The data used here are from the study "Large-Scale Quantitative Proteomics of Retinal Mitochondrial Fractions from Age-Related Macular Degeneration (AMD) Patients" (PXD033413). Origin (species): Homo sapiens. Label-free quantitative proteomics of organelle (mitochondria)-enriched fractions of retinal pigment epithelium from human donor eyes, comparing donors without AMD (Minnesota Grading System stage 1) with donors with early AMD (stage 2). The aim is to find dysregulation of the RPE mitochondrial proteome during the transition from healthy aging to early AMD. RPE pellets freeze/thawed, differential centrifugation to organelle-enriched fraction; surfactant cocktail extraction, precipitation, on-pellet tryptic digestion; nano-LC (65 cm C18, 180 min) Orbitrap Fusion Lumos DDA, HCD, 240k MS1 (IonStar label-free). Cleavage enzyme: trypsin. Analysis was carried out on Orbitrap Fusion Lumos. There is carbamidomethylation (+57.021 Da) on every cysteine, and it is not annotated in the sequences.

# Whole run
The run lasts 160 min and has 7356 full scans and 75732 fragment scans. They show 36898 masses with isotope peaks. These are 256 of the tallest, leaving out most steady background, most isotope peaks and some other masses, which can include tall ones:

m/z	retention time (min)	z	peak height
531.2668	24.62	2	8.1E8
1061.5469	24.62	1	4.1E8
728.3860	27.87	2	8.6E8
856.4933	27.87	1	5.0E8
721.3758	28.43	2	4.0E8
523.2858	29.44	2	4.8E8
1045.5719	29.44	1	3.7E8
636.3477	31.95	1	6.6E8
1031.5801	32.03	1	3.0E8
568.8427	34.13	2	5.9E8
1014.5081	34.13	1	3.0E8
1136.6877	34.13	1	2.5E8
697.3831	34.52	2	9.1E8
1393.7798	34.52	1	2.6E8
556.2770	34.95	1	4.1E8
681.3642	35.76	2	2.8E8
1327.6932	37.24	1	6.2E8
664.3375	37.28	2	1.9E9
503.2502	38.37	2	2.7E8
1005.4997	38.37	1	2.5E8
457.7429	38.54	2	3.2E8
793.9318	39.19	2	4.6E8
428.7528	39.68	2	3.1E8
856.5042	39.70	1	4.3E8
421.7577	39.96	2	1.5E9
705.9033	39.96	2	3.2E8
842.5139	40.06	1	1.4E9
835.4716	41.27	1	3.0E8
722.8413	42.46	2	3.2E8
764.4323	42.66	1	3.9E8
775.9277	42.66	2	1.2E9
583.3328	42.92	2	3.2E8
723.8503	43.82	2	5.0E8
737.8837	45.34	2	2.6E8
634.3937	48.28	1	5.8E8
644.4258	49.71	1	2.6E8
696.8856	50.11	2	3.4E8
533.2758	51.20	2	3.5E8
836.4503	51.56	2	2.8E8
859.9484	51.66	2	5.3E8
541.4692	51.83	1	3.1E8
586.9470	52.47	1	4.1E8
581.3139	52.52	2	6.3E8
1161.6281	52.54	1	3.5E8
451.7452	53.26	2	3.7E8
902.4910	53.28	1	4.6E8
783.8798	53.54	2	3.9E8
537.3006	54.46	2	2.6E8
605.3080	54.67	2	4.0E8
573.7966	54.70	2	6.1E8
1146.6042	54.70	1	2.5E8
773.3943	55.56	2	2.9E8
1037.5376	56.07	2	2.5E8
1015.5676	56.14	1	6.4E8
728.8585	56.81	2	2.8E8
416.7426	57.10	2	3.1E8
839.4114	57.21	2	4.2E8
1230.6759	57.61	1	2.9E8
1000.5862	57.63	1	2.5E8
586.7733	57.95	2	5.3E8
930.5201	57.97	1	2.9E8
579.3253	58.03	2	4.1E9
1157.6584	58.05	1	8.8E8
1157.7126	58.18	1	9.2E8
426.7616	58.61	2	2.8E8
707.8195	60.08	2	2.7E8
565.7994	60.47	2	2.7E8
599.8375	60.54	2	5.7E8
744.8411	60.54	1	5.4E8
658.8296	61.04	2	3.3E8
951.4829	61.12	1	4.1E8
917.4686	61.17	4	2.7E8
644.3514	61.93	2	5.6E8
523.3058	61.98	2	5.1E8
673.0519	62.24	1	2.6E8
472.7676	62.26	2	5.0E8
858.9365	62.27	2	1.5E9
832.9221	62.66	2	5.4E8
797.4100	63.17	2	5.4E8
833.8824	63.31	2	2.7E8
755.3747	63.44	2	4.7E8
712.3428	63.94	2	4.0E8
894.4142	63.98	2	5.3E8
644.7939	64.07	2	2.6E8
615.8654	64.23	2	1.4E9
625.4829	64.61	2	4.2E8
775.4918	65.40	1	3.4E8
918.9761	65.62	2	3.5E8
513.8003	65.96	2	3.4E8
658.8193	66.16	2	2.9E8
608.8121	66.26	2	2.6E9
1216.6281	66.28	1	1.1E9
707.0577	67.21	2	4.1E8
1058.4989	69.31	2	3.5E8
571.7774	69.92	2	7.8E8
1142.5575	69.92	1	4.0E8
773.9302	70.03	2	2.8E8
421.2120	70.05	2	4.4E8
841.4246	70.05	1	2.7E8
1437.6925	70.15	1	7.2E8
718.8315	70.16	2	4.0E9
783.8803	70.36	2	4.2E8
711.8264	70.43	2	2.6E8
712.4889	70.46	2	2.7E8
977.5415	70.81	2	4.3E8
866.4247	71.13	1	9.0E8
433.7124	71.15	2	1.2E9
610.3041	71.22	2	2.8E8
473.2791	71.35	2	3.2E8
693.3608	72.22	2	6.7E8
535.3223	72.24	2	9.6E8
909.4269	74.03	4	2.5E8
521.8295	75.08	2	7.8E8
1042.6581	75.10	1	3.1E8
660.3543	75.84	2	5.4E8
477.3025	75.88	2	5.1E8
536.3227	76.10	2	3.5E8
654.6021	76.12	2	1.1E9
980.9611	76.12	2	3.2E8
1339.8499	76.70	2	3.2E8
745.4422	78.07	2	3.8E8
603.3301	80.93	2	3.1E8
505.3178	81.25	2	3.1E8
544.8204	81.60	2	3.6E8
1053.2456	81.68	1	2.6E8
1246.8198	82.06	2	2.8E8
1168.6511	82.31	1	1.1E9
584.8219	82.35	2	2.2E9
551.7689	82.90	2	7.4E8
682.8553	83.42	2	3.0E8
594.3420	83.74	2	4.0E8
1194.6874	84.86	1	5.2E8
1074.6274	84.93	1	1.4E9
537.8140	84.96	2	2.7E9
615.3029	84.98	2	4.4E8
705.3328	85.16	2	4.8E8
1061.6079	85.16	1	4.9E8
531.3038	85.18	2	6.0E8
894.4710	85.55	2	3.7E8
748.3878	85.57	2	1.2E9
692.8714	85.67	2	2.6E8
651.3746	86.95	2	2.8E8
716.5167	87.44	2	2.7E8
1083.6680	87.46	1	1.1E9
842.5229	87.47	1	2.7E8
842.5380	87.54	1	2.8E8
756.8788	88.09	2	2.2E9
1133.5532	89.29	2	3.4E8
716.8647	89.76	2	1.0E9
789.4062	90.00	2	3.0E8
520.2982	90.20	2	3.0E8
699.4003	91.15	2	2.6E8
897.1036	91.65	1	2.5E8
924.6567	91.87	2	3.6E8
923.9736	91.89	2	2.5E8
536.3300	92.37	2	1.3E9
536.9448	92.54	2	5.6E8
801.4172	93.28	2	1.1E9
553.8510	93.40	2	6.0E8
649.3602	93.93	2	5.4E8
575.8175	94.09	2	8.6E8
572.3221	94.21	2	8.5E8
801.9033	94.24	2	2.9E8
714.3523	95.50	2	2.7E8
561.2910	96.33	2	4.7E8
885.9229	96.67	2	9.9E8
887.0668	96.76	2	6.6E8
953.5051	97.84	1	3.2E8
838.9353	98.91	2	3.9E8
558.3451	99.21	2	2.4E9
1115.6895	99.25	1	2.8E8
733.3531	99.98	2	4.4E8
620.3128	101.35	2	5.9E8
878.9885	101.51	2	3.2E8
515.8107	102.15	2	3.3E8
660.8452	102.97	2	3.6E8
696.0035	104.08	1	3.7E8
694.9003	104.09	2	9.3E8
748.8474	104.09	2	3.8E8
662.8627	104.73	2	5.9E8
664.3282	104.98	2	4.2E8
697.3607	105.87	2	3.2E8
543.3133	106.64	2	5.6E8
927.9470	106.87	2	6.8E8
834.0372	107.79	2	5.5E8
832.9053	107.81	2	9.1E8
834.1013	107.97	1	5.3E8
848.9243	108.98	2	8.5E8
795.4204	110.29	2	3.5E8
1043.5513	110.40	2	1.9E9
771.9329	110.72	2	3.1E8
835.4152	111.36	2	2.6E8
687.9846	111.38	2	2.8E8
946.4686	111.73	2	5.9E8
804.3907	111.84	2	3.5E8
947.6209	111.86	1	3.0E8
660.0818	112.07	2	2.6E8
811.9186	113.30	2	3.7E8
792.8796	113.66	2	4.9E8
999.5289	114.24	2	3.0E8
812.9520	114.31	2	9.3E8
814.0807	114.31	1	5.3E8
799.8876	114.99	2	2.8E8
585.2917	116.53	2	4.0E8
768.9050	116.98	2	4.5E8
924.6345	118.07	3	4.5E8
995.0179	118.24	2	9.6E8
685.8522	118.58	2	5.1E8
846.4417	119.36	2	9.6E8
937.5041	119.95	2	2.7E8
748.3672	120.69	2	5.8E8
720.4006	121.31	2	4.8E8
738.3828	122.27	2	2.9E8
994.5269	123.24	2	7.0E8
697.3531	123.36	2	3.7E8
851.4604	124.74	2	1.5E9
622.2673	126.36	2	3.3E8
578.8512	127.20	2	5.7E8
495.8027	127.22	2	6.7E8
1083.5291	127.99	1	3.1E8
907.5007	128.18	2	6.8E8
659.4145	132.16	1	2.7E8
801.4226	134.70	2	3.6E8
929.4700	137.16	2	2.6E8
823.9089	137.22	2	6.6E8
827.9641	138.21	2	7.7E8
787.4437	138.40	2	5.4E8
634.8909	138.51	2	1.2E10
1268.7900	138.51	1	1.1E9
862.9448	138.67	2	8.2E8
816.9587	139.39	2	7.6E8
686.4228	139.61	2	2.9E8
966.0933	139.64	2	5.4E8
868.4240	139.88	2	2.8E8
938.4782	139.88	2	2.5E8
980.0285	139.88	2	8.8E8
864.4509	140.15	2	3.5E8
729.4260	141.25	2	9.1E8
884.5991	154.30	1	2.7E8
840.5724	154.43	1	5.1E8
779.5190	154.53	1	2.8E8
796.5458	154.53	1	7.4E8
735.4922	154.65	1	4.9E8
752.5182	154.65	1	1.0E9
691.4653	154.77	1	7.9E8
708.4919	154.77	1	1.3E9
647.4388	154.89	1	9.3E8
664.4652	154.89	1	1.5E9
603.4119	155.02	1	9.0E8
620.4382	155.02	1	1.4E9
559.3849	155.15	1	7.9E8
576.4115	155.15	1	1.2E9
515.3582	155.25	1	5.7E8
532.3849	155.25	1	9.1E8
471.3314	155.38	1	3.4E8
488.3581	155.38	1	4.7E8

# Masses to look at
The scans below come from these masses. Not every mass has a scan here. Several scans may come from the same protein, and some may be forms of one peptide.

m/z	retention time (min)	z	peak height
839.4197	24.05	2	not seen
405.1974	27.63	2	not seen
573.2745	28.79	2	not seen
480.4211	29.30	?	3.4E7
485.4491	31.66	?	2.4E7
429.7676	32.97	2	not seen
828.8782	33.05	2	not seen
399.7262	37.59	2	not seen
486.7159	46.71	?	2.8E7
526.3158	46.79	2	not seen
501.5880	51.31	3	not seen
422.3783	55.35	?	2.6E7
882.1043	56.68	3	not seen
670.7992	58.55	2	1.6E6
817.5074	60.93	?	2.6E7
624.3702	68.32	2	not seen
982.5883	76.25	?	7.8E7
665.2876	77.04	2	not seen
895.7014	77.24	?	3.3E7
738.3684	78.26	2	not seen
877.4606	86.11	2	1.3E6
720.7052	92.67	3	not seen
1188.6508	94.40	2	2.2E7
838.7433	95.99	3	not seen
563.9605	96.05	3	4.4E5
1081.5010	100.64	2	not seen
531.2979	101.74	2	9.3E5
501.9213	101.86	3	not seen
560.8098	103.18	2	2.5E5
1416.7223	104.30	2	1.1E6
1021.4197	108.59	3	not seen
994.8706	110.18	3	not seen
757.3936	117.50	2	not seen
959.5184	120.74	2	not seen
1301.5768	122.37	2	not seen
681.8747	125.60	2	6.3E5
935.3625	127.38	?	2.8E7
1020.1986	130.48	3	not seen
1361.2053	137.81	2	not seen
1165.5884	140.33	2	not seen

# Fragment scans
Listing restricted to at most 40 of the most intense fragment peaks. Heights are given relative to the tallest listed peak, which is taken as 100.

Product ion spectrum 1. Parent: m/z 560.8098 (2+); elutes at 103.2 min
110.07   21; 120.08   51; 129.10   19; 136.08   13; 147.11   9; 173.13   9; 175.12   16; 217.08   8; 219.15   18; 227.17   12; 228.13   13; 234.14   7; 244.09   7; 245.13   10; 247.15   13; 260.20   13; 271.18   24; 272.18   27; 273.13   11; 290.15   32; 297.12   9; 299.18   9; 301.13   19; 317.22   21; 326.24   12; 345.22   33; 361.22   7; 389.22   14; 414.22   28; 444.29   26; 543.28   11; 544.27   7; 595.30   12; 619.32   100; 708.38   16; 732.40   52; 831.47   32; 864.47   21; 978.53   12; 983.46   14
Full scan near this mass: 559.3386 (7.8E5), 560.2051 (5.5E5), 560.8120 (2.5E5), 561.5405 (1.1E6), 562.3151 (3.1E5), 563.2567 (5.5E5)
Assigned peaks: y1 +R 175.12, y5 619.32, y6 +L 732.40, y7 +V 831.47, y8 +F 978.53, b3 +AAF 290.15, b4 +V 389.22, a4 361.22, imm. F 120.08
Hits:
1. AAFVLPEFAR, high, 99%
Source protein: Spermidine synthase (SRM, P19623)

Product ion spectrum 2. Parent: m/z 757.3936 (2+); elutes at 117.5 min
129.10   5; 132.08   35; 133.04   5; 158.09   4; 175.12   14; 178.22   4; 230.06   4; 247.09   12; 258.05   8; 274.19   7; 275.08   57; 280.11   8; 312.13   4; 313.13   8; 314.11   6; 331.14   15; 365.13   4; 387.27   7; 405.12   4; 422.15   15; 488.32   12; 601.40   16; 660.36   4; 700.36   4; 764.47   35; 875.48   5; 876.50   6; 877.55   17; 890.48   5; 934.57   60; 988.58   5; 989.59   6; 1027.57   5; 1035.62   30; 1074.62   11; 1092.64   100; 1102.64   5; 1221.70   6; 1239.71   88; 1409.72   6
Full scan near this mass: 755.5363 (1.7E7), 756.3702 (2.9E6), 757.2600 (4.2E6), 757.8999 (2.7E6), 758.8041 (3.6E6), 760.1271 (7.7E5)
Assigned peaks: y1 +R 175.12, y2 +V 274.19, y3 +L 387.27, y4 +T 488.32, y5 +L 601.40, y6 +Y 764.47, y7 +L 877.55, y8 +G 934.57, y9 +T 1035.62, y10 +G 1092.64, y11 +F 1239.71, b2 +NC 275.08, b3 +F 422.15, y1-NH3 158.09, y10-H2O 1074.62, y11-H2O 1221.70, b2-NH3 258.05, b3-NH3 405.12, a2 247.09, CFG internal 365.13, imm. C(cam) 133.04
Hits:
1. NCFGTGLYLTLVR, high, 99%
Source protein: Retinal-specific phospholipid-transporting ATPase ABCA4 (ABCA4, P78363)

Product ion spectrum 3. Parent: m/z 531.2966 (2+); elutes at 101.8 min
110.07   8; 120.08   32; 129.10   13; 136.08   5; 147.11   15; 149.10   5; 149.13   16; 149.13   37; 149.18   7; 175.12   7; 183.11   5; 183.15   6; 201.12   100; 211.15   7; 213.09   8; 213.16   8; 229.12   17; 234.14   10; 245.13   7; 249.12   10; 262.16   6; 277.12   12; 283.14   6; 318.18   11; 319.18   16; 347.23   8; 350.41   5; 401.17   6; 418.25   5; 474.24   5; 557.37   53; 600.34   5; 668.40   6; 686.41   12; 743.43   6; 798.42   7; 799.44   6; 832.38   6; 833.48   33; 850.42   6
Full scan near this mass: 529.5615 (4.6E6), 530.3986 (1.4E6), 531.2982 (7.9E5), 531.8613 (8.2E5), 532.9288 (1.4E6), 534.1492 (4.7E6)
Assigned peaks: y1 +K 147.11, y2 +S 234.14, y3 +L 347.23, y5 +PI 557.37, y6 +E 686.41, y7 +F 833.48, b2 +DL 229.12, y1-H2O 129.10, y6-H2O 668.40, a2 201.12, PI-CO internal 183.15, PI internal 211.15, FE-CO internal 249.12, FE internal 277.12, imm. F 120.08
Hits:
1. DLFEPILSK, high, 99%
Source protein: Inositol hexakisphosphate kinase 1 (IP6K1, Q92551)

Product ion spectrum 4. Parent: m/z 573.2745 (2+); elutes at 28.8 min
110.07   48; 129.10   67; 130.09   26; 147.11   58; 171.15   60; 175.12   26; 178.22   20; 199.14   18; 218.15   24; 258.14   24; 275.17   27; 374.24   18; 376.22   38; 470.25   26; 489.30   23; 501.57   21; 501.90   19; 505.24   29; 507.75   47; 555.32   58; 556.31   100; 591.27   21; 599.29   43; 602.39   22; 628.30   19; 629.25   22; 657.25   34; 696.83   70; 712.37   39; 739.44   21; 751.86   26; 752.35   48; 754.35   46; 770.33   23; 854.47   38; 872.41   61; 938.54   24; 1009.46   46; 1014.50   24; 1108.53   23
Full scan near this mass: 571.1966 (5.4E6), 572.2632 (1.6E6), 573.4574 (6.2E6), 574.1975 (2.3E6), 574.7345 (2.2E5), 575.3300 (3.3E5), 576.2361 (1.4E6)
Assigned peaks: y1 +K 147.11, y2 +A 218.15, y4 +SA 376.22, y5 +I 489.30, y6 +L 602.39, y7 +H 739.44, y8 +D 854.47, y9 +C 1014.50, y9^2 507.75, b5 657.25, b6 +I 770.33, y1-H2O 129.10, y1-NH3 130.09, a5 629.25, imm. H 110.07
Hits:
1. MCDHLISAAK, high, 99%
Source protein: Neurobeachin (NBEA, Q8NFP9)
Probably mixed in: VVQHFVHCIETHGR, 3+, precursor 573.62. Ions: y1 175.12, b2 199.14, y4 470.25, y5 599.29, y6 712.37, y7 872.41, y8 1009.46, y9 1108.53

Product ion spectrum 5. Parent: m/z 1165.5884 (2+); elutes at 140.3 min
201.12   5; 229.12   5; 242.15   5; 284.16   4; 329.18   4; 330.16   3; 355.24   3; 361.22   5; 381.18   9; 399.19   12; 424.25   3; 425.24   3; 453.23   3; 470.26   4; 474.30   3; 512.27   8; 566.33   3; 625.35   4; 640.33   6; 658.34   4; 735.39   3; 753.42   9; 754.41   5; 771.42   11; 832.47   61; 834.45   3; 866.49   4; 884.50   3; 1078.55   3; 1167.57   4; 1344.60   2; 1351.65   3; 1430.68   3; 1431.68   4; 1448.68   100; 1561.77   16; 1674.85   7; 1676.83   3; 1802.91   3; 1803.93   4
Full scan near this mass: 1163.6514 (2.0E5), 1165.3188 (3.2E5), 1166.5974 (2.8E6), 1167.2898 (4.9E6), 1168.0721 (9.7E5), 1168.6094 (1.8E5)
Assigned peaks: none made
Hits: no confident match

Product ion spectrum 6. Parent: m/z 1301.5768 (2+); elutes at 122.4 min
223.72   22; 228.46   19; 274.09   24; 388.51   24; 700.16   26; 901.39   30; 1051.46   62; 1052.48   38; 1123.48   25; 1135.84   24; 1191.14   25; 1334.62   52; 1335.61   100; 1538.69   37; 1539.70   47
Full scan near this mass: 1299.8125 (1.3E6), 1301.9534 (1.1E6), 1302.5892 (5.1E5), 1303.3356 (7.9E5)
Assigned peaks: y8 1051.46, y10 +PW 1334.62, y12 +GF 1538.69, b9 901.39, y12 M+1 1539.70
Hits:
1. AGCAPLMEAYGFPWPEMLHCHK, low, 60%
Source protein: Secreted frizzled-related protein 5 (SFRP5, Q5T4F7), if the peptide is right

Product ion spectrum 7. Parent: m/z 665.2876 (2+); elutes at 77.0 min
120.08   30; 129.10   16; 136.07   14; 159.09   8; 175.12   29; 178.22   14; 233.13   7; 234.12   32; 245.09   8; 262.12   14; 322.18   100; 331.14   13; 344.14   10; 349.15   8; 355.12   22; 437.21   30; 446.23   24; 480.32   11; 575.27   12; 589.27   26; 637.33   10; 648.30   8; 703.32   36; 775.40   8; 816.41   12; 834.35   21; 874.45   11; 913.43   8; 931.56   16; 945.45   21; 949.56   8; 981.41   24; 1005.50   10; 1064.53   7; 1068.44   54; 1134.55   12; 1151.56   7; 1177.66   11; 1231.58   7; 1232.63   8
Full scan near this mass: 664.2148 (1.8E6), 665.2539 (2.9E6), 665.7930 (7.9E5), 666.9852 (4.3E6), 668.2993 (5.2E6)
Assigned peaks: y1 +R 175.12, y5 589.27, y7 +MN 834.35, y8 +F 981.41, y9 +S 1068.44, b2 +NF 262.12, b3 +S 349.15, b2-NH3 245.09, b3-H2O 331.14, a2 234.12, imm. F 120.08
Hits:
1. NFSFMNPGMER, high, 99%
Source protein: Protein kinase C theta type (PRKCQ, Q04759)

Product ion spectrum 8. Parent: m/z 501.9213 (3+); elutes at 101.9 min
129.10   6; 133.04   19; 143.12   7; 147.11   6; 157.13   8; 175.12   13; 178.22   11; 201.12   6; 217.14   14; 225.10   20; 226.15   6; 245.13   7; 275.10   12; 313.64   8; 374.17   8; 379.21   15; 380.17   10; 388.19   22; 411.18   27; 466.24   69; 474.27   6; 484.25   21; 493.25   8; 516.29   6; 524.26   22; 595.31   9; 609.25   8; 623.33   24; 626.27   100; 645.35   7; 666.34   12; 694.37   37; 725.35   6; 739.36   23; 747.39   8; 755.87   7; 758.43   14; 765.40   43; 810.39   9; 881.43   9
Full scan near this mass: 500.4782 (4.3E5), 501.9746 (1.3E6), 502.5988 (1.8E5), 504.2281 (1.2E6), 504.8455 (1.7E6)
Assigned peaks: y1 +R 175.12, y3 +FG 379.21, y4 +S 466.24, y5 +C 626.27, y5^2 313.64, y6 +L 739.36, y7 +A 810.39, y8 +A 881.43, b2 +SH 225.10, b3 +W 411.18, b4 +L 524.26, b5 +V 623.33, b6 +A 694.37, b7 +A 765.40, y5-NH3 609.25, b7-H2O 747.39, imm. C(cam) 133.04
Hits:
1. SHWLVAALCSFGR, high, 99%
Source protein: Bcl-2-related ovarian killer protein (BOK, Q9UMX3)

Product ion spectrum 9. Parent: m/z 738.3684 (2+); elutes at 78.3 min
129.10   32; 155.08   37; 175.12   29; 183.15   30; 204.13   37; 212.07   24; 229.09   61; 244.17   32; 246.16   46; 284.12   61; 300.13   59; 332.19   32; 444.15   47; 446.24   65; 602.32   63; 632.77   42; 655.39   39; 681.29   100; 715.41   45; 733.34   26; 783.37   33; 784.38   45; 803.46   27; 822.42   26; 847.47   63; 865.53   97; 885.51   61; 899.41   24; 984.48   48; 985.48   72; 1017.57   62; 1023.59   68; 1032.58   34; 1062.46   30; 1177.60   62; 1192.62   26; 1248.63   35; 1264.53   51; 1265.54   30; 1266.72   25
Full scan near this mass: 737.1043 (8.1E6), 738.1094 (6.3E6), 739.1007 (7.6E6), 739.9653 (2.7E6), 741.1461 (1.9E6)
Assigned peaks: y2 +GK 204.13, y4 +GA 332.19, y5 +N 446.24, y7 +GV 602.32, y8 +L 715.41, y10 +GL 885.51, y11 +F 1032.58, y12 +C 1192.62, b2 +PG 155.08, b3 +E 284.12, b4 +C 444.15, y1-H2O 129.10, NGAG internal 300.13
Hits:
1. PGECFGLLGVNGAGK, high, 99%
Source protein: Retinal-specific phospholipid-transporting ATPase ABCA4 (ABCA4, P78363) (or a close relative)

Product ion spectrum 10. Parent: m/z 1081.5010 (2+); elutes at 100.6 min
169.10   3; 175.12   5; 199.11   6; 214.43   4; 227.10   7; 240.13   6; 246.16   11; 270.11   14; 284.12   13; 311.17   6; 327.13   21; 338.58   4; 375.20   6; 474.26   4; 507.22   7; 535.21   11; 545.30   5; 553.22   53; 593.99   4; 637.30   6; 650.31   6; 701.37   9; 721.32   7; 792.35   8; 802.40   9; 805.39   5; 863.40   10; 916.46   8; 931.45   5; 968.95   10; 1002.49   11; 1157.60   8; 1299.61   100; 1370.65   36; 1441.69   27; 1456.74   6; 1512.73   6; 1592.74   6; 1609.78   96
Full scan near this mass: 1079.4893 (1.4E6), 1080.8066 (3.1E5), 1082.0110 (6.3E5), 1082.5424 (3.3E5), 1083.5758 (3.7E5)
Assigned peaks: y1 +R 175.12, y12 1370.65, y13 +A 1441.69, y14 +A 1512.73, y15 +P 1609.78, y15^2 805.39, b2 +EP 227.10, b3 +G 284.12, b6 +PDG 553.22, b8 +PA 721.32, b9 +A 792.35, y15-NH3 1592.74, y18-NH3^2 931.45, b6-H2O 535.21, a2 199.11, PA internal 169.10, PAA internal 240.13, GPD internal 270.11, GPDG internal 327.13
Hits:
1. EPGPDGPAASGPAAIREGWFR, carrying an aluminium ion in place of three protons (+23.958 Da) at an undetermined site, very low, 30%
2. EPGPGDPAASGPAAIREGWFR plus an aluminium ion in place of three protons (+23.958 Da), site not determined, very low, 10%
These differ by one swap of neighbours.
Source protein: Spermidine synthase (SRM, P19623), if the peptide is right

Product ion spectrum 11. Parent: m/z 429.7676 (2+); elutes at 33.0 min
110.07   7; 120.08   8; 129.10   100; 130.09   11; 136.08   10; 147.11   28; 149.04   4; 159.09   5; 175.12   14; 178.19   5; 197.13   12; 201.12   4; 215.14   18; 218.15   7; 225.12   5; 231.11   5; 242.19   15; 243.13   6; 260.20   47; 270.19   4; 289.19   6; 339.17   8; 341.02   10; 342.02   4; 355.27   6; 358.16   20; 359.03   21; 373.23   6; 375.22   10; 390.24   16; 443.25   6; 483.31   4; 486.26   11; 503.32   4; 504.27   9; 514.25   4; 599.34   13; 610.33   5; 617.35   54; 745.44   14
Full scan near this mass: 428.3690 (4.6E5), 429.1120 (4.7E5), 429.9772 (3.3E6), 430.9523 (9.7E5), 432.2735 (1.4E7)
Assigned peaks: none made
Hits: no confident match

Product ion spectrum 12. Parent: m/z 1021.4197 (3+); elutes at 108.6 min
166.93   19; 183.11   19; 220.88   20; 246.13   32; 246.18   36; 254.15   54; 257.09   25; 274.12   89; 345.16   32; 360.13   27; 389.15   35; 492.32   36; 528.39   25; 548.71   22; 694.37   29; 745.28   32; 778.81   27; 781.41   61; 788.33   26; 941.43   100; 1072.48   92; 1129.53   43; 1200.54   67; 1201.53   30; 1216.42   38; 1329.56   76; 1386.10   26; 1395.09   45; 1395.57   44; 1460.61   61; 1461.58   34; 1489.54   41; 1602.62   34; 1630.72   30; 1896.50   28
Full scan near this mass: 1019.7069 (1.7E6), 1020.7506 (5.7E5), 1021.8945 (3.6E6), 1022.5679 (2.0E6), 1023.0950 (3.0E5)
Assigned peaks: y2 +VK 246.18, y4 +FV 492.32, y6 +SD 694.37, y7 +S 781.41, y8 +C 941.43, y9 +M 1072.48, y10 +Q 1200.54, y11 +E 1329.56, y12 +M 1460.61, y14 +GL 1630.72, y24^2 1395.09, b2 +IC 274.12, b3 +A 345.16, b13 1489.54, b13^2 745.28, b14 +L 1602.62, a2 246.13, CAQ internal 360.13, MEQ internal 389.15
Hits:
1. ICAQCEMEHSADGLMEQMCSSDFVVK, high, 99%
Source protein: Secreted frizzled-related protein 5 (SFRP5, Q5T4F7)

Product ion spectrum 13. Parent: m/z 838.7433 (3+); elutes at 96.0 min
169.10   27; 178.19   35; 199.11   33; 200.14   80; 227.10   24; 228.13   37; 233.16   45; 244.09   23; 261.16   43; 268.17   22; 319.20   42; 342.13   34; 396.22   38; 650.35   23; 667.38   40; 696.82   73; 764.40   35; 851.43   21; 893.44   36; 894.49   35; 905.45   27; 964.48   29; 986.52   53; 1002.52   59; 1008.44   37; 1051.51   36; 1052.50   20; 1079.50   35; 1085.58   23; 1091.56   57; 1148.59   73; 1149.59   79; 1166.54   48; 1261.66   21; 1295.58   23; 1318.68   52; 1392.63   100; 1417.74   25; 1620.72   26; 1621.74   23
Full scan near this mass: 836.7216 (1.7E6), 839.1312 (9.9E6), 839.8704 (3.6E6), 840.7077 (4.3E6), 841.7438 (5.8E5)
Assigned peaks: y3 +TAK 319.20, y6 +MSI 650.35, y7 +N 764.40, y8 +E 893.44, y9 +A 964.48, y10 +S 1051.51, y11 +D 1166.54, y12 +E 1295.58, y13 +P 1392.63, y13^2 696.82, y15 +PM 1620.72, b2 +NL 228.13, b4 +PA 396.22, a2 200.14, PA internal 169.10, PE-CO internal 199.11, PE internal 227.10, EN internal 244.09, PAV internal 268.17, PED internal 342.13
Hits:
1. NLPAVQTVAPMPEDSAENMSITAK, high, 99%
Source protein: Neurobeachin (NBEA, Q8NFP9)
Probably mixed in: IFVGGLSVNTTVEDVK, 2+, precursor 839.45. Ions: b2 261.16, y8 905.45, y10 1091.56, y12 1261.66, y13 1318.68

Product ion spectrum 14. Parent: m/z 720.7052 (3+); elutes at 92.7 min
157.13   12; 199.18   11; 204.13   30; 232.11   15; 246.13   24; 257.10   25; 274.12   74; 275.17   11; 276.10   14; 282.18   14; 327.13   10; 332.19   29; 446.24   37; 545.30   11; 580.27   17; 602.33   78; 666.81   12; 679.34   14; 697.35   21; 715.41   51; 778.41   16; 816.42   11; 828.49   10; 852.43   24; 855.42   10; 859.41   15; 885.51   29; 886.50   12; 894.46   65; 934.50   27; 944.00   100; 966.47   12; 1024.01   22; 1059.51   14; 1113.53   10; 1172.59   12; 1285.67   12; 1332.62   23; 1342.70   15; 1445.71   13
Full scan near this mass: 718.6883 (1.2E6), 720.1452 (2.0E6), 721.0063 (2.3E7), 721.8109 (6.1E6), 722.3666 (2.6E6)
Compared with scan 9, this peptide measures about 684.37 Da heavier. Shared peaks include scan 9's y2, y4, y5, y7, y8 and y10.
Assigned peaks: y2 +GK 204.13, y3 +A 275.17, y4 +G 332.19, y5 +N 446.24, y6 +V 545.30, y7 +G 602.33, y8 +L 715.41, y9 +L 828.49, y10 +G 885.51, y16^2 816.42, y18^2 +GV 894.46, y19^2 +V 944.00, y20^2 +C 1024.01, b2 +LC 274.12, b12 1332.62, b12^2 666.81, b13 +L 1445.71, a2 246.13
Hits:
1. LCVGVRPGECFGLLGVNGAGK, high, 99%
Source protein: Retinal-specific phospholipid-transporting ATPase ABCA4 (ABCA4, P78363)

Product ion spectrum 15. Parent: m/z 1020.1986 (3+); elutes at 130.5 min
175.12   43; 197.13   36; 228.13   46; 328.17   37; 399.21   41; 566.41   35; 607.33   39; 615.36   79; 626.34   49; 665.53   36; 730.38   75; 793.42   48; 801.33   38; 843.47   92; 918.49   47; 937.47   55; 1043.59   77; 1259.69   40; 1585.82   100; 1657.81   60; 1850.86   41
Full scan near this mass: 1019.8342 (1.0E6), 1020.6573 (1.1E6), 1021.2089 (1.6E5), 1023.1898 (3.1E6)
Assigned peaks: y1 +R 175.12, y5 615.36, y6 +D 730.38, y7 +L 843.47, y9 +TV 1043.59, y14 1585.82, y14^2 793.42, b2 +VQ 228.13, b6 626.34, b9 +PDV 937.47, y17-NH3^2 918.49, PV internal 197.13, PVM internal 328.17, PVMA internal 399.21
Hits:
1. VQPVMAPDVPATPVAPTESQTVLDALQQR, fairly high, 90%
Source protein: Coiled-coil and C2 domain-containing protein 1B (CC2D1B, Q5T0F9)

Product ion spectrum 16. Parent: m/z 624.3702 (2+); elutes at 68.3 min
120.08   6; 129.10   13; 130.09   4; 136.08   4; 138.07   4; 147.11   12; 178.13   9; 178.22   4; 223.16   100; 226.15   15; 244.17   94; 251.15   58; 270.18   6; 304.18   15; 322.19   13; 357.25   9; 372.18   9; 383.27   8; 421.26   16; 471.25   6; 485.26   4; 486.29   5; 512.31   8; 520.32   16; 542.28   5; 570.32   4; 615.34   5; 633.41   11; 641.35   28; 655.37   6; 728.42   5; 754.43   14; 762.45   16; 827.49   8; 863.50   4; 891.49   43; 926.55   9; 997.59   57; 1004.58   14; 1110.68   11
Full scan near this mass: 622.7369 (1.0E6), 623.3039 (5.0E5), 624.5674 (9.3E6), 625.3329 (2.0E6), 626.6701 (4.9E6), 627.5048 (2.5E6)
Assigned peaks: y1 +K 147.11, y2 +P 244.17, y3 +I 357.25, y4 +E 486.29, y5 +E 615.34, y6 +L 728.42, y7 +V 827.49, y8 +V 926.55, y9 +A 997.59, y10 +I 1110.68, b2 +HI 251.15, b3 +A 322.19, b4 +V 421.26, b5 +V 520.32, b6 +L 633.41, b7 +E 762.45, b8 +E 891.49, b9 +I 1004.58, y1-H2O 129.10, y1-NH3 130.09, y2-H2O 226.15, b3-H2O 304.18, a2 223.16, a8 863.50, AVV internal 270.18, LEE internal 372.18, IAVV internal 383.27, VLEE internal 471.25, LEEI internal 485.26
Hits:
1. HIAVVLEEIPK, high, 99%
Source protein: Syntaxin-binding protein 3 (STXBP3, O00186)

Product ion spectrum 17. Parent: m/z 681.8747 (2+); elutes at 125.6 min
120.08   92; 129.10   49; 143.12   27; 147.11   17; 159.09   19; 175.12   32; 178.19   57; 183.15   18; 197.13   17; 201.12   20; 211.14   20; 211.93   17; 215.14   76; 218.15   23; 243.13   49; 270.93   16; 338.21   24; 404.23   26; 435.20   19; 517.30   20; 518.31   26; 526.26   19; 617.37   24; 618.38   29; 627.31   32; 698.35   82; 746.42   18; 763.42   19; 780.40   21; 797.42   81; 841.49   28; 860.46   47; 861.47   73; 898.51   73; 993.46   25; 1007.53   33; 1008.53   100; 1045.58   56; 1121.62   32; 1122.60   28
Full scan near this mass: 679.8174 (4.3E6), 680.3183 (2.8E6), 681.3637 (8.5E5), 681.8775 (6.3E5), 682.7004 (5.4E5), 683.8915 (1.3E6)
Assigned peaks: y1 +R 175.12, y4 +VIM 518.31, y6 +EV 746.42, y7 +N 860.46, y8 +F 1007.53, b2 +EL 243.13, b3-H2O 338.21, a2 215.14, imm. F 120.08
Hits:
1. ELLFNEVVIMR, high, 99%
Source protein: Serine/threonine-protein kinase PAK 4 (PAK4, O96013) (or a close relative)

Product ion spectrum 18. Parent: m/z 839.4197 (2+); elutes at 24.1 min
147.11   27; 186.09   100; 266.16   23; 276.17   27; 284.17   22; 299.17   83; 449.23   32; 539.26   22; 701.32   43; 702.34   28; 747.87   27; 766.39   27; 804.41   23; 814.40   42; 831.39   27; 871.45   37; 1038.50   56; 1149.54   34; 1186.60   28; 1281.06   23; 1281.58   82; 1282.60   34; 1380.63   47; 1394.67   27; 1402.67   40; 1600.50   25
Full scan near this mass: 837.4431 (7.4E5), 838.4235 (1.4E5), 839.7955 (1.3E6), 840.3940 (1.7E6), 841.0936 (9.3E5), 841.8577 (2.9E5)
Assigned peaks: y1 +K 147.11, y2 +H 284.17, y7 871.45, y10 +SDI 1186.60, y12 +SE 1402.67, b2 +FK 276.17, b12 1394.67, y2-H2O 266.16
Hits:
1. FKSESDIHLAEHHK, fairly high, 90%
Source protein: Neurobeachin (NBEA, Q8NFP9)

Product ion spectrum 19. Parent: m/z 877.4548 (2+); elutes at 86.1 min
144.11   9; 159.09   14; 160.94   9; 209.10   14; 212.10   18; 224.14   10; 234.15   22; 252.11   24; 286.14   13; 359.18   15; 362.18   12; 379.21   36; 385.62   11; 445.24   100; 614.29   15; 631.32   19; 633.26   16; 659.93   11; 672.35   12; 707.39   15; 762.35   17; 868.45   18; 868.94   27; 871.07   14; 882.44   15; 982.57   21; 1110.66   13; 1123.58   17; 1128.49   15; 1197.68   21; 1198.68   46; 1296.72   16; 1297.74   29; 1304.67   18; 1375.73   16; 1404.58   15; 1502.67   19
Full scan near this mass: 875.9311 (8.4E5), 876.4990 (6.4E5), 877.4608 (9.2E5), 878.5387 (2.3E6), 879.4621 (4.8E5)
Assigned peaks: y2 +SK 234.15, y4 +PN 445.24, y5 +W 631.32, y6 +M 762.35, y12 1304.67, b3 +QLH 379.21, b7 707.39, b11 1123.58, y5-NH3 614.29, b2-H2O 224.14, b3-NH3 362.18, parent-H2O^2 868.45, parent-NH3^2 868.94, HA internal 209.10, PN internal 212.10, imm. W 159.09
Hits:
1. QLHAGSLVSVMWPNSK, fairly high, 90%
Source protein: Mitofusin-2 (MFN2, O95140)

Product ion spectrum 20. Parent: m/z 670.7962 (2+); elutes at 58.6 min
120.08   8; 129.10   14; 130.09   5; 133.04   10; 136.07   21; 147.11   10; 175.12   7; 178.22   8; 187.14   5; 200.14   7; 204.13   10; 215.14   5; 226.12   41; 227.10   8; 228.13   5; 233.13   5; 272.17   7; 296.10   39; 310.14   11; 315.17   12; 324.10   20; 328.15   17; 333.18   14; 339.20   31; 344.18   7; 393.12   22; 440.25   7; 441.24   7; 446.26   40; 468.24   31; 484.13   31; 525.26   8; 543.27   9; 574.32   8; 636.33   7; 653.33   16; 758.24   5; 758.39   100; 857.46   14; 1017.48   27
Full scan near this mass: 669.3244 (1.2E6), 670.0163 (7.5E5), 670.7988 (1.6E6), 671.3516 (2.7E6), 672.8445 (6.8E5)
Assigned peaks: y1 +R 175.12, y2 +P 272.17, y7 758.39, y8 +V 857.46, y9 +C 1017.48, b2 +CY 324.10, b3 +C 484.13, a1 133.04, a2 296.10, imm. F 120.08, imm. Y 136.07
Hits:
1. CYCVPGFQGPR, high, 99%
Source protein: Protein crumbs homolog 2 (CRB2, Q5IJ48)

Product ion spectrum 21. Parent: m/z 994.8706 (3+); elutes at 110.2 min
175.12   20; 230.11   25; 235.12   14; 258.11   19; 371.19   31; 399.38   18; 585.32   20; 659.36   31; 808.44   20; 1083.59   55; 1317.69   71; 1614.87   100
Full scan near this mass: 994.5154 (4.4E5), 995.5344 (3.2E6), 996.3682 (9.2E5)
Assigned peaks: y10 1083.59, y12 +PH 1317.69, y12^2 659.36, y15 +PSI 1614.87, b2 +QE 258.11, b3 +I 371.19, a2 230.11, PH internal 235.12
Hits:
1. QEINSPTSTVVVIPSIPHPSLNHGFLAK, low, 60%
Source protein: Neurobeachin (NBEA, Q8NFP9), if the peptide is right

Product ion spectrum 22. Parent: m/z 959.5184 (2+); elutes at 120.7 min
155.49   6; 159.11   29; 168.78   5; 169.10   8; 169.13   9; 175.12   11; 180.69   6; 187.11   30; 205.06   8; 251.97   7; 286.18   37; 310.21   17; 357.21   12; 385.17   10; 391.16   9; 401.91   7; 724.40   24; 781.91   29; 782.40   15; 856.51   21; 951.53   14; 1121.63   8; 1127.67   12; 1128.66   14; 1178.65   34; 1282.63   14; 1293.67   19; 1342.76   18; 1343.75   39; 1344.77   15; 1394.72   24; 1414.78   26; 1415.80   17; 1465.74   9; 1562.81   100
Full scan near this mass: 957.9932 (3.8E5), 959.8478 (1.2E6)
Assigned peaks: none made
Hits: unknown
Part of the spectrum fits: SVVAPATDGGLNLTSTFLR, 2+, precursor 960.01. Ions: y1 175.12, b2 187.11, b3 286.18, b4 357.21, y6 724.40, y8 951.53, y10 1121.63, y11 1178.65, y12 1293.67, y13 1394.72, y15 1562.81

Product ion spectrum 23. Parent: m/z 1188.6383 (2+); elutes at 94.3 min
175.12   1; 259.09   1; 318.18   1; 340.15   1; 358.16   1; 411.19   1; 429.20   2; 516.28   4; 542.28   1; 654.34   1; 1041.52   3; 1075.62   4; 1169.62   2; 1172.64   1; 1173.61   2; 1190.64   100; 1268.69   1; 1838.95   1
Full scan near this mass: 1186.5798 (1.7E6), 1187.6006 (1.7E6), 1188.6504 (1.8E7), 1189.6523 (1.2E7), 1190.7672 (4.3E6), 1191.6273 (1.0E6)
Assigned peaks: none made
Hits: none found

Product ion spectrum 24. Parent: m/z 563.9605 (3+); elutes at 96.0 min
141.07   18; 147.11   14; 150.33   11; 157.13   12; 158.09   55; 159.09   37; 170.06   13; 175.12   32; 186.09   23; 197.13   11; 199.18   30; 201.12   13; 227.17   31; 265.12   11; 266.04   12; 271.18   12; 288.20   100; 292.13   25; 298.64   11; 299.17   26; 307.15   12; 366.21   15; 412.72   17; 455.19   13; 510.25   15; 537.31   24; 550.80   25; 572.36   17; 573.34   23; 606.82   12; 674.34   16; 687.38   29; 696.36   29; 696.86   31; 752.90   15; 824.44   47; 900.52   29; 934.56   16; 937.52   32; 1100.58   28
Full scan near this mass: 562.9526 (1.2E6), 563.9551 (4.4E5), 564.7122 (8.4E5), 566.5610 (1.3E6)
Assigned peaks: y1 +R 175.12, y2 +L 288.20, y5 +GLD 573.34, y6 +N 687.38, y7 +H 824.44, y7^2 412.72, y8 +L 937.52, y9 +Y 1100.58, y9^2 550.80, y11^2 +YQ 696.36, y12^2 +L 752.90, b2 +NA 186.09, b3 +L 299.17, a2 158.09, a3 271.18, YQ internal 292.13, YQY internal 455.19, y11^2 M+1 696.86
Hits:
1. NALYQYLHNGLDLR, high, 99%
Source protein: Inositol hexakisphosphate kinase 1 (IP6K1, Q92551)

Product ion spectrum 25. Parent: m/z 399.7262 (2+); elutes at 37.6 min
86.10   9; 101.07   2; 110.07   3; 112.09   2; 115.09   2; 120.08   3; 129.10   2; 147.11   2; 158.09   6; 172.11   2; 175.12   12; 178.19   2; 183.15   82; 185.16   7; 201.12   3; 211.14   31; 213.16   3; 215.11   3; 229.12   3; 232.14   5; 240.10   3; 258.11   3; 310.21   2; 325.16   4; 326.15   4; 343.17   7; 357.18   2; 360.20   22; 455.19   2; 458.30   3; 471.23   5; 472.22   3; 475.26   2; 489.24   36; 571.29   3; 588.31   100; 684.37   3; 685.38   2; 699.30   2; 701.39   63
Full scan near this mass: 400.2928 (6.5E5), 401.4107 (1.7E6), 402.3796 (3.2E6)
Assigned peaks: y1 +R 175.12, y2 +G 232.14, y3 +Q 360.20, y4 +E 489.24, y5 +V 588.31, y6 +L 701.39, b2 +PL 211.14, b3 +V 310.21, y1-NH3 158.09, y2-NH3 215.11, y3-NH3 343.17, y4-H2O 471.23, y5-NH3 571.29, y6-NH3 684.37, a2 183.15, LV-CO internal 185.16, VE-CO internal 201.12, LV internal 213.16, VE internal 229.12, EQ-H2O internal 240.10, EQ internal 258.11, VEQ internal 357.18, imm. L/I 86.10, imm. Q 101.07, imm. R-NH3 112.09
Hits:
1. PLVEQGR, high, 99%
Source protein: Apolipoprotein E (APOE, P02649)

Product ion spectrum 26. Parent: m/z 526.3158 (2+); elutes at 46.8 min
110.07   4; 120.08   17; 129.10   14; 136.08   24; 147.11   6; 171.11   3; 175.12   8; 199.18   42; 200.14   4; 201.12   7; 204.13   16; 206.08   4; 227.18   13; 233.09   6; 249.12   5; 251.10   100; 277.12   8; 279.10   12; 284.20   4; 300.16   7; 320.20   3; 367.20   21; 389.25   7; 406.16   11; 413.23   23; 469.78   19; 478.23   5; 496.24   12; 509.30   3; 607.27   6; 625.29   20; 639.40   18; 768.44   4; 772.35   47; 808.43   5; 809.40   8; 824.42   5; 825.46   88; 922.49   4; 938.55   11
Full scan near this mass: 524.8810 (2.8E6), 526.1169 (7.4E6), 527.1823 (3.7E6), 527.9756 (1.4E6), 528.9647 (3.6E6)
Assigned peaks: y1 +R 175.12, y3 +TL 389.25, y5 +LH 639.40, y5^2 320.20, y6 +E 768.44, y7 +G 825.46, y8 +L 938.55, y8^2 469.78, b2 +LL 227.18, b3 +G 284.20, b4 +E 413.23, y7-NH3 808.43, a2 199.18, LGE internal 300.16, imm. H 110.07
Hits:
1. LLGELHTLR, high, 99%
Source protein: Pericentriolar material 1 protein (PCM1, Q15154)
Probably mixed in: DYFEEYGK, 2+, precursor 525.72. Ions: y1 147.11, y2 204.13, b2 279.10, y3 367.20, y4 496.24, y5 625.29, y6 772.35

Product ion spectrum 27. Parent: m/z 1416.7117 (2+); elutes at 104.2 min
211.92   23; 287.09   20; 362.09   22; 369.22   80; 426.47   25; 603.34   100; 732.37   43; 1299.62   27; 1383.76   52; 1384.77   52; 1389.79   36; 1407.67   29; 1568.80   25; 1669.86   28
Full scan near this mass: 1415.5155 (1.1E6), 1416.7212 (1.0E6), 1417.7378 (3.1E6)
Assigned peaks: y3 +PPR 369.22, y5 +PH 603.34, y6 +E 732.37, y12 1383.76, y12 M+1 1384.77
Hits:
1. EAMEAQIQNFGQTPSQLLIEPHPPR selected as M+1, low, 60%
Source protein: Neurobeachin (NBEA, Q8NFP9), if the peptide is right

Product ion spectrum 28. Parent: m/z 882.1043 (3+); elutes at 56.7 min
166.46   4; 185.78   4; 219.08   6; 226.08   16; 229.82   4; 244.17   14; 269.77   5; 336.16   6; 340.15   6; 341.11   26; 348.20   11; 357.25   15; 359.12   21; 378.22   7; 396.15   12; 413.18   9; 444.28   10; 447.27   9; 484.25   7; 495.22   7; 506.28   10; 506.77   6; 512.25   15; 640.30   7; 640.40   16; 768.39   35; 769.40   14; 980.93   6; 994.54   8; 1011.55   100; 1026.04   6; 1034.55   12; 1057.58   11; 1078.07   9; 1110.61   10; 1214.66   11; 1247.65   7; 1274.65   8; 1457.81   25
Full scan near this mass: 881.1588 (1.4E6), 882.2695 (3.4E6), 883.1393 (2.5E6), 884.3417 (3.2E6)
Assigned peaks: y2 +PK 244.17, y9 1011.55, y9^2 506.28, y10 +V 1110.61, y13 +PIH 1457.81, y19^2 1034.55, y20^2 +S 1078.07, b3 +END 359.12, y19-NH3^2 1026.04, b2-H2O 226.08, b3-H2O 341.11, MS internal 219.08, PIH internal 348.20, VPIH internal 447.27, PSNNV internal 512.25
Hits:
1. ENDMSPSNNVVPIHVPPTTENKPK, fairly high, 90%
Source protein: Ras-related protein Rab-11A (RAB11A, P62491)

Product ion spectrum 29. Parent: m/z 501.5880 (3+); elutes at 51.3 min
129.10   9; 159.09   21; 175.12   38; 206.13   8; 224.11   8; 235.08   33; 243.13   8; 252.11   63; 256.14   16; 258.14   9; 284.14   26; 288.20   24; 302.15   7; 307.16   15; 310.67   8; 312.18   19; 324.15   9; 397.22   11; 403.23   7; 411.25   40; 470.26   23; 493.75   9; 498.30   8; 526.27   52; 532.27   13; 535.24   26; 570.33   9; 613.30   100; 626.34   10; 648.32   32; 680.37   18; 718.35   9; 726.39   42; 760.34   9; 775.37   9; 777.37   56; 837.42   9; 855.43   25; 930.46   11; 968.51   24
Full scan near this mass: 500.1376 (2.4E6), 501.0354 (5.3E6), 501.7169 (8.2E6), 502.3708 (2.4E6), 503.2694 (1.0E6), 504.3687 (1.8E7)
Assigned peaks: y1 +R 175.12, y2 +H 312.18, y3 +V 411.25, y3^2 206.13, y4 +D 526.27, y5 +S 613.30, y5^2 307.16, y6 +L 726.39, y7 +E 855.43, y8 +L 968.51, b2 +NH 252.11, b4 +PW 535.24, b5 +L 648.32, b6 +E 777.37, y7-H2O 837.42, b2-NH3 235.08, b6-NH3 760.34, a2 224.11, LE internal 243.13, PW-CO internal 256.14, PW internal 284.14, PWL internal 397.22, imm. W 159.09
Hits:
1. NHPWLELSDVHR, high, 99%
Source protein: Polymerase delta-interacting protein 2 (POLDIP2, Q9Y2S7)

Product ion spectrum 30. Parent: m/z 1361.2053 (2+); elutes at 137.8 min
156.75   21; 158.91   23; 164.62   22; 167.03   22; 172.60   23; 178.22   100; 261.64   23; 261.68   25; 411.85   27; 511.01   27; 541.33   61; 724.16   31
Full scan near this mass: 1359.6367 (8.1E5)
Assigned peaks: y5 541.33
Hits:
1. FPLDNDLCIAVQFGHLPATAPPVTK, low, 60%
Source protein: Secreted frizzled-related protein 5 (SFRP5, Q5T4F7), if the peptide is right

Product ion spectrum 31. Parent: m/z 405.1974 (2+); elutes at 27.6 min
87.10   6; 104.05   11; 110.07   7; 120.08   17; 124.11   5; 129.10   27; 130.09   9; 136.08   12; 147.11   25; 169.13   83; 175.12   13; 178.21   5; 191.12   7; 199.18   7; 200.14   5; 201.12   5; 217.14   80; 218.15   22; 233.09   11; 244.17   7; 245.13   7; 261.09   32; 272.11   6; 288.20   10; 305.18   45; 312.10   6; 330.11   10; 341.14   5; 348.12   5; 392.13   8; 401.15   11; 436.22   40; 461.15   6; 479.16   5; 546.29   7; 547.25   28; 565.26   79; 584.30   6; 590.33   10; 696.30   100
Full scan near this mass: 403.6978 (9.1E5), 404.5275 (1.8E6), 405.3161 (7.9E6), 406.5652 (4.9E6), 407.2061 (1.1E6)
Assigned peaks: y1 +K 147.11, y2 +A 218.15, y3 +S 305.18, y4 +M 436.22, y5 +E 565.26, y6 +M 696.30, b2 +IM 245.13, y1-H2O 129.10, y1-NH3 130.09, y2-H2O 200.14, y2-NH3 201.12, y5-H2O 547.25, a2 217.14, ME-CO internal 233.09, ME internal 261.09, EMS-H2O internal 330.11, EMS internal 348.12, MEM internal 392.13, MEMS internal 479.16, imm. M 104.05
Hits:
1. IMEMSAK, high, 99%
Source protein: 4-trimethylaminobutyraldehyde dehydrogenase (ALDH9A1, P49189)

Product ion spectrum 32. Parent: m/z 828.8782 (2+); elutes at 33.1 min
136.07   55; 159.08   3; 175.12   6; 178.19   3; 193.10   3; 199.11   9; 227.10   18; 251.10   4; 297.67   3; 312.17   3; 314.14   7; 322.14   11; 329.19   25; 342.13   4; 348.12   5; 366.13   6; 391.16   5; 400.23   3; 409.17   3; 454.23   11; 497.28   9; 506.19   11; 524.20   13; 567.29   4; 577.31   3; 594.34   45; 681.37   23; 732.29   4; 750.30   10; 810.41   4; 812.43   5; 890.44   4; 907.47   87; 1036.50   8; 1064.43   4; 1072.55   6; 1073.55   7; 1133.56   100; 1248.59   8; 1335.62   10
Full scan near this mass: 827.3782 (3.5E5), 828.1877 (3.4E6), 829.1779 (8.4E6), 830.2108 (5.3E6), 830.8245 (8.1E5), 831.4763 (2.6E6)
Assigned peaks: y1 +R 175.12, y3 +PG 329.19, y4 +A 400.23, y5 +P 497.28, y6 +P 594.34, y7 +S 681.37, y8 +E 810.41, y9 +P 907.47, y9^2 454.23, y10 +E 1036.50, y11 +P 1133.56, y11^2 567.29, y12 +D 1248.59, y13 +S 1335.62, b2 +TG 159.08, b3 +Y 322.14, b4 +S 409.17, b5 +D 524.20, b7 +PE 750.30, y3-NH3 312.17, y6-NH3 577.31, y9-NH3 890.44, b4-H2O 391.16, b5-H2O 506.19, b7-H2O 732.29, PE-CO internal 199.11, PE internal 227.10, YS internal 251.10, PES internal 314.14, DPE internal 342.13, YSD-H2O internal 348.12, YSD internal 366.13, imm. Y 136.07
Hits:
1. TGYSDPEPESPPAPGR, high, 99%
Source protein: Lipase maturation factor 1 (LMF1, Q96S06)

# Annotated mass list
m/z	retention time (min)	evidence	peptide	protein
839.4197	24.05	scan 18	FKSESDIHLAEHHK	NBEA
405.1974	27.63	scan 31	IMEMSAK	ALDH9A1
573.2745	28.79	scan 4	MCDHLISAAK	NBEA
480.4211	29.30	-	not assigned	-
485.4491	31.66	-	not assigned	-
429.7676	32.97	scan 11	not assigned	-
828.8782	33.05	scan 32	TGYSDPEPESPPAPGR	LMF1
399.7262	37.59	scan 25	PLVEQGR	APOE
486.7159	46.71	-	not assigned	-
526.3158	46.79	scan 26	LLGELHTLR	PCM1
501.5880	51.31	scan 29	NHPWLELSDVHR	POLDIP2
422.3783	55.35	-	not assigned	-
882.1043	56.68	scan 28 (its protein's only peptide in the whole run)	ENDMSPSNNVVPIHVPPTTENKPK	RAB11A (rests on one peptide)
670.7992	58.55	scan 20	CYCVPGFQGPR	CRB2
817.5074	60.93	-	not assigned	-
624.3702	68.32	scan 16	HIAVVLEEIPK	STXBP3
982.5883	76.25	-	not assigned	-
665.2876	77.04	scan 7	NFSFMNPGMER	PRKCQ
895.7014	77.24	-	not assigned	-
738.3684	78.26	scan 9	PGECFGLLGVNGAGK	ABCA4 (or a close relative)
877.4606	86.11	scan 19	QLHAGSLVSVMWPNSK	MFN2
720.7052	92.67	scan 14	LCVGVRPGECFGLLGVNGAGK	ABCA4
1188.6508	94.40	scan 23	not assigned	-
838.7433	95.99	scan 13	NLPAVQTVAPMPEDSAENMSITAK	NBEA
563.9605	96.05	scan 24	NALYQYLHNGLDLR	IP6K1
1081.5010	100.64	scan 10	EPGPDGPAASGPAAIREGWFR with an aluminium ion in place of three protons (+23.958 Da); the site is not settled (only a guess)	SRM, if the peptide is right
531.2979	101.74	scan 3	DLFEPILSK	IP6K1
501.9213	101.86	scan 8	SHWLVAALCSFGR	BOK
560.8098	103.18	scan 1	AAFVLPEFAR	SRM
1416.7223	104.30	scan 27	EAMEAQIQNFGQTPSQLLIEPHPPR selected as M+1 (uncertain)	NBEA, if the peptide is right
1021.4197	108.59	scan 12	ICAQCEMEHSADGLMEQMCSSDFVVK	SFRP5
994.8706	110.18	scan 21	QEINSPTSTVVVIPSIPHPSLNHGFLAK (uncertain)	NBEA, if the peptide is right
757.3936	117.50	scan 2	NCFGTGLYLTLVR	ABCA4
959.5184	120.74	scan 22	not assigned	-
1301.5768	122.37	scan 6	AGCAPLMEAYGFPWPEMLHCHK (uncertain)	SFRP5, if the peptide is right
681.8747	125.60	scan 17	ELLFNEVVIMR	PAK4 (or a close relative)
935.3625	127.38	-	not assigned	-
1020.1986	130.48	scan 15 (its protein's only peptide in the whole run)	VQPVMAPDVPATPVAPTESQTVLDALQQR	CC2D1B (rests on one peptide)
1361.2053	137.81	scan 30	FPLDNDLCIAVQFGHLPATAPPVTK (uncertain)	SFRP5, if the peptide is right
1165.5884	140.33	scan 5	not assigned	-

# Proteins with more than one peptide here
- Scans 2, 9 and 14: 3 peptides of Retinal-specific phospholipid-transporting ATPase ABCA4 (ABCA4, P78363). These scans cover residues 1149-1161 and 1958-1978 of its 2273 residues. 1 of the peptides could also come from a close relative.
- Scans 3 and 24: 2 peptides of Inositol hexakisphosphate kinase 1 (IP6K1, Q92551). These scans cover residues 291-304 and 306-314 of its 441 residues.
- Scans 4, 13 and 18: 3 peptides of Neurobeachin (NBEA, Q8NFP9). These scans cover residues 418-431, 1864-1887 and 2020-2029 of its 2946 residues. Scans 21 and 27 may belong here too.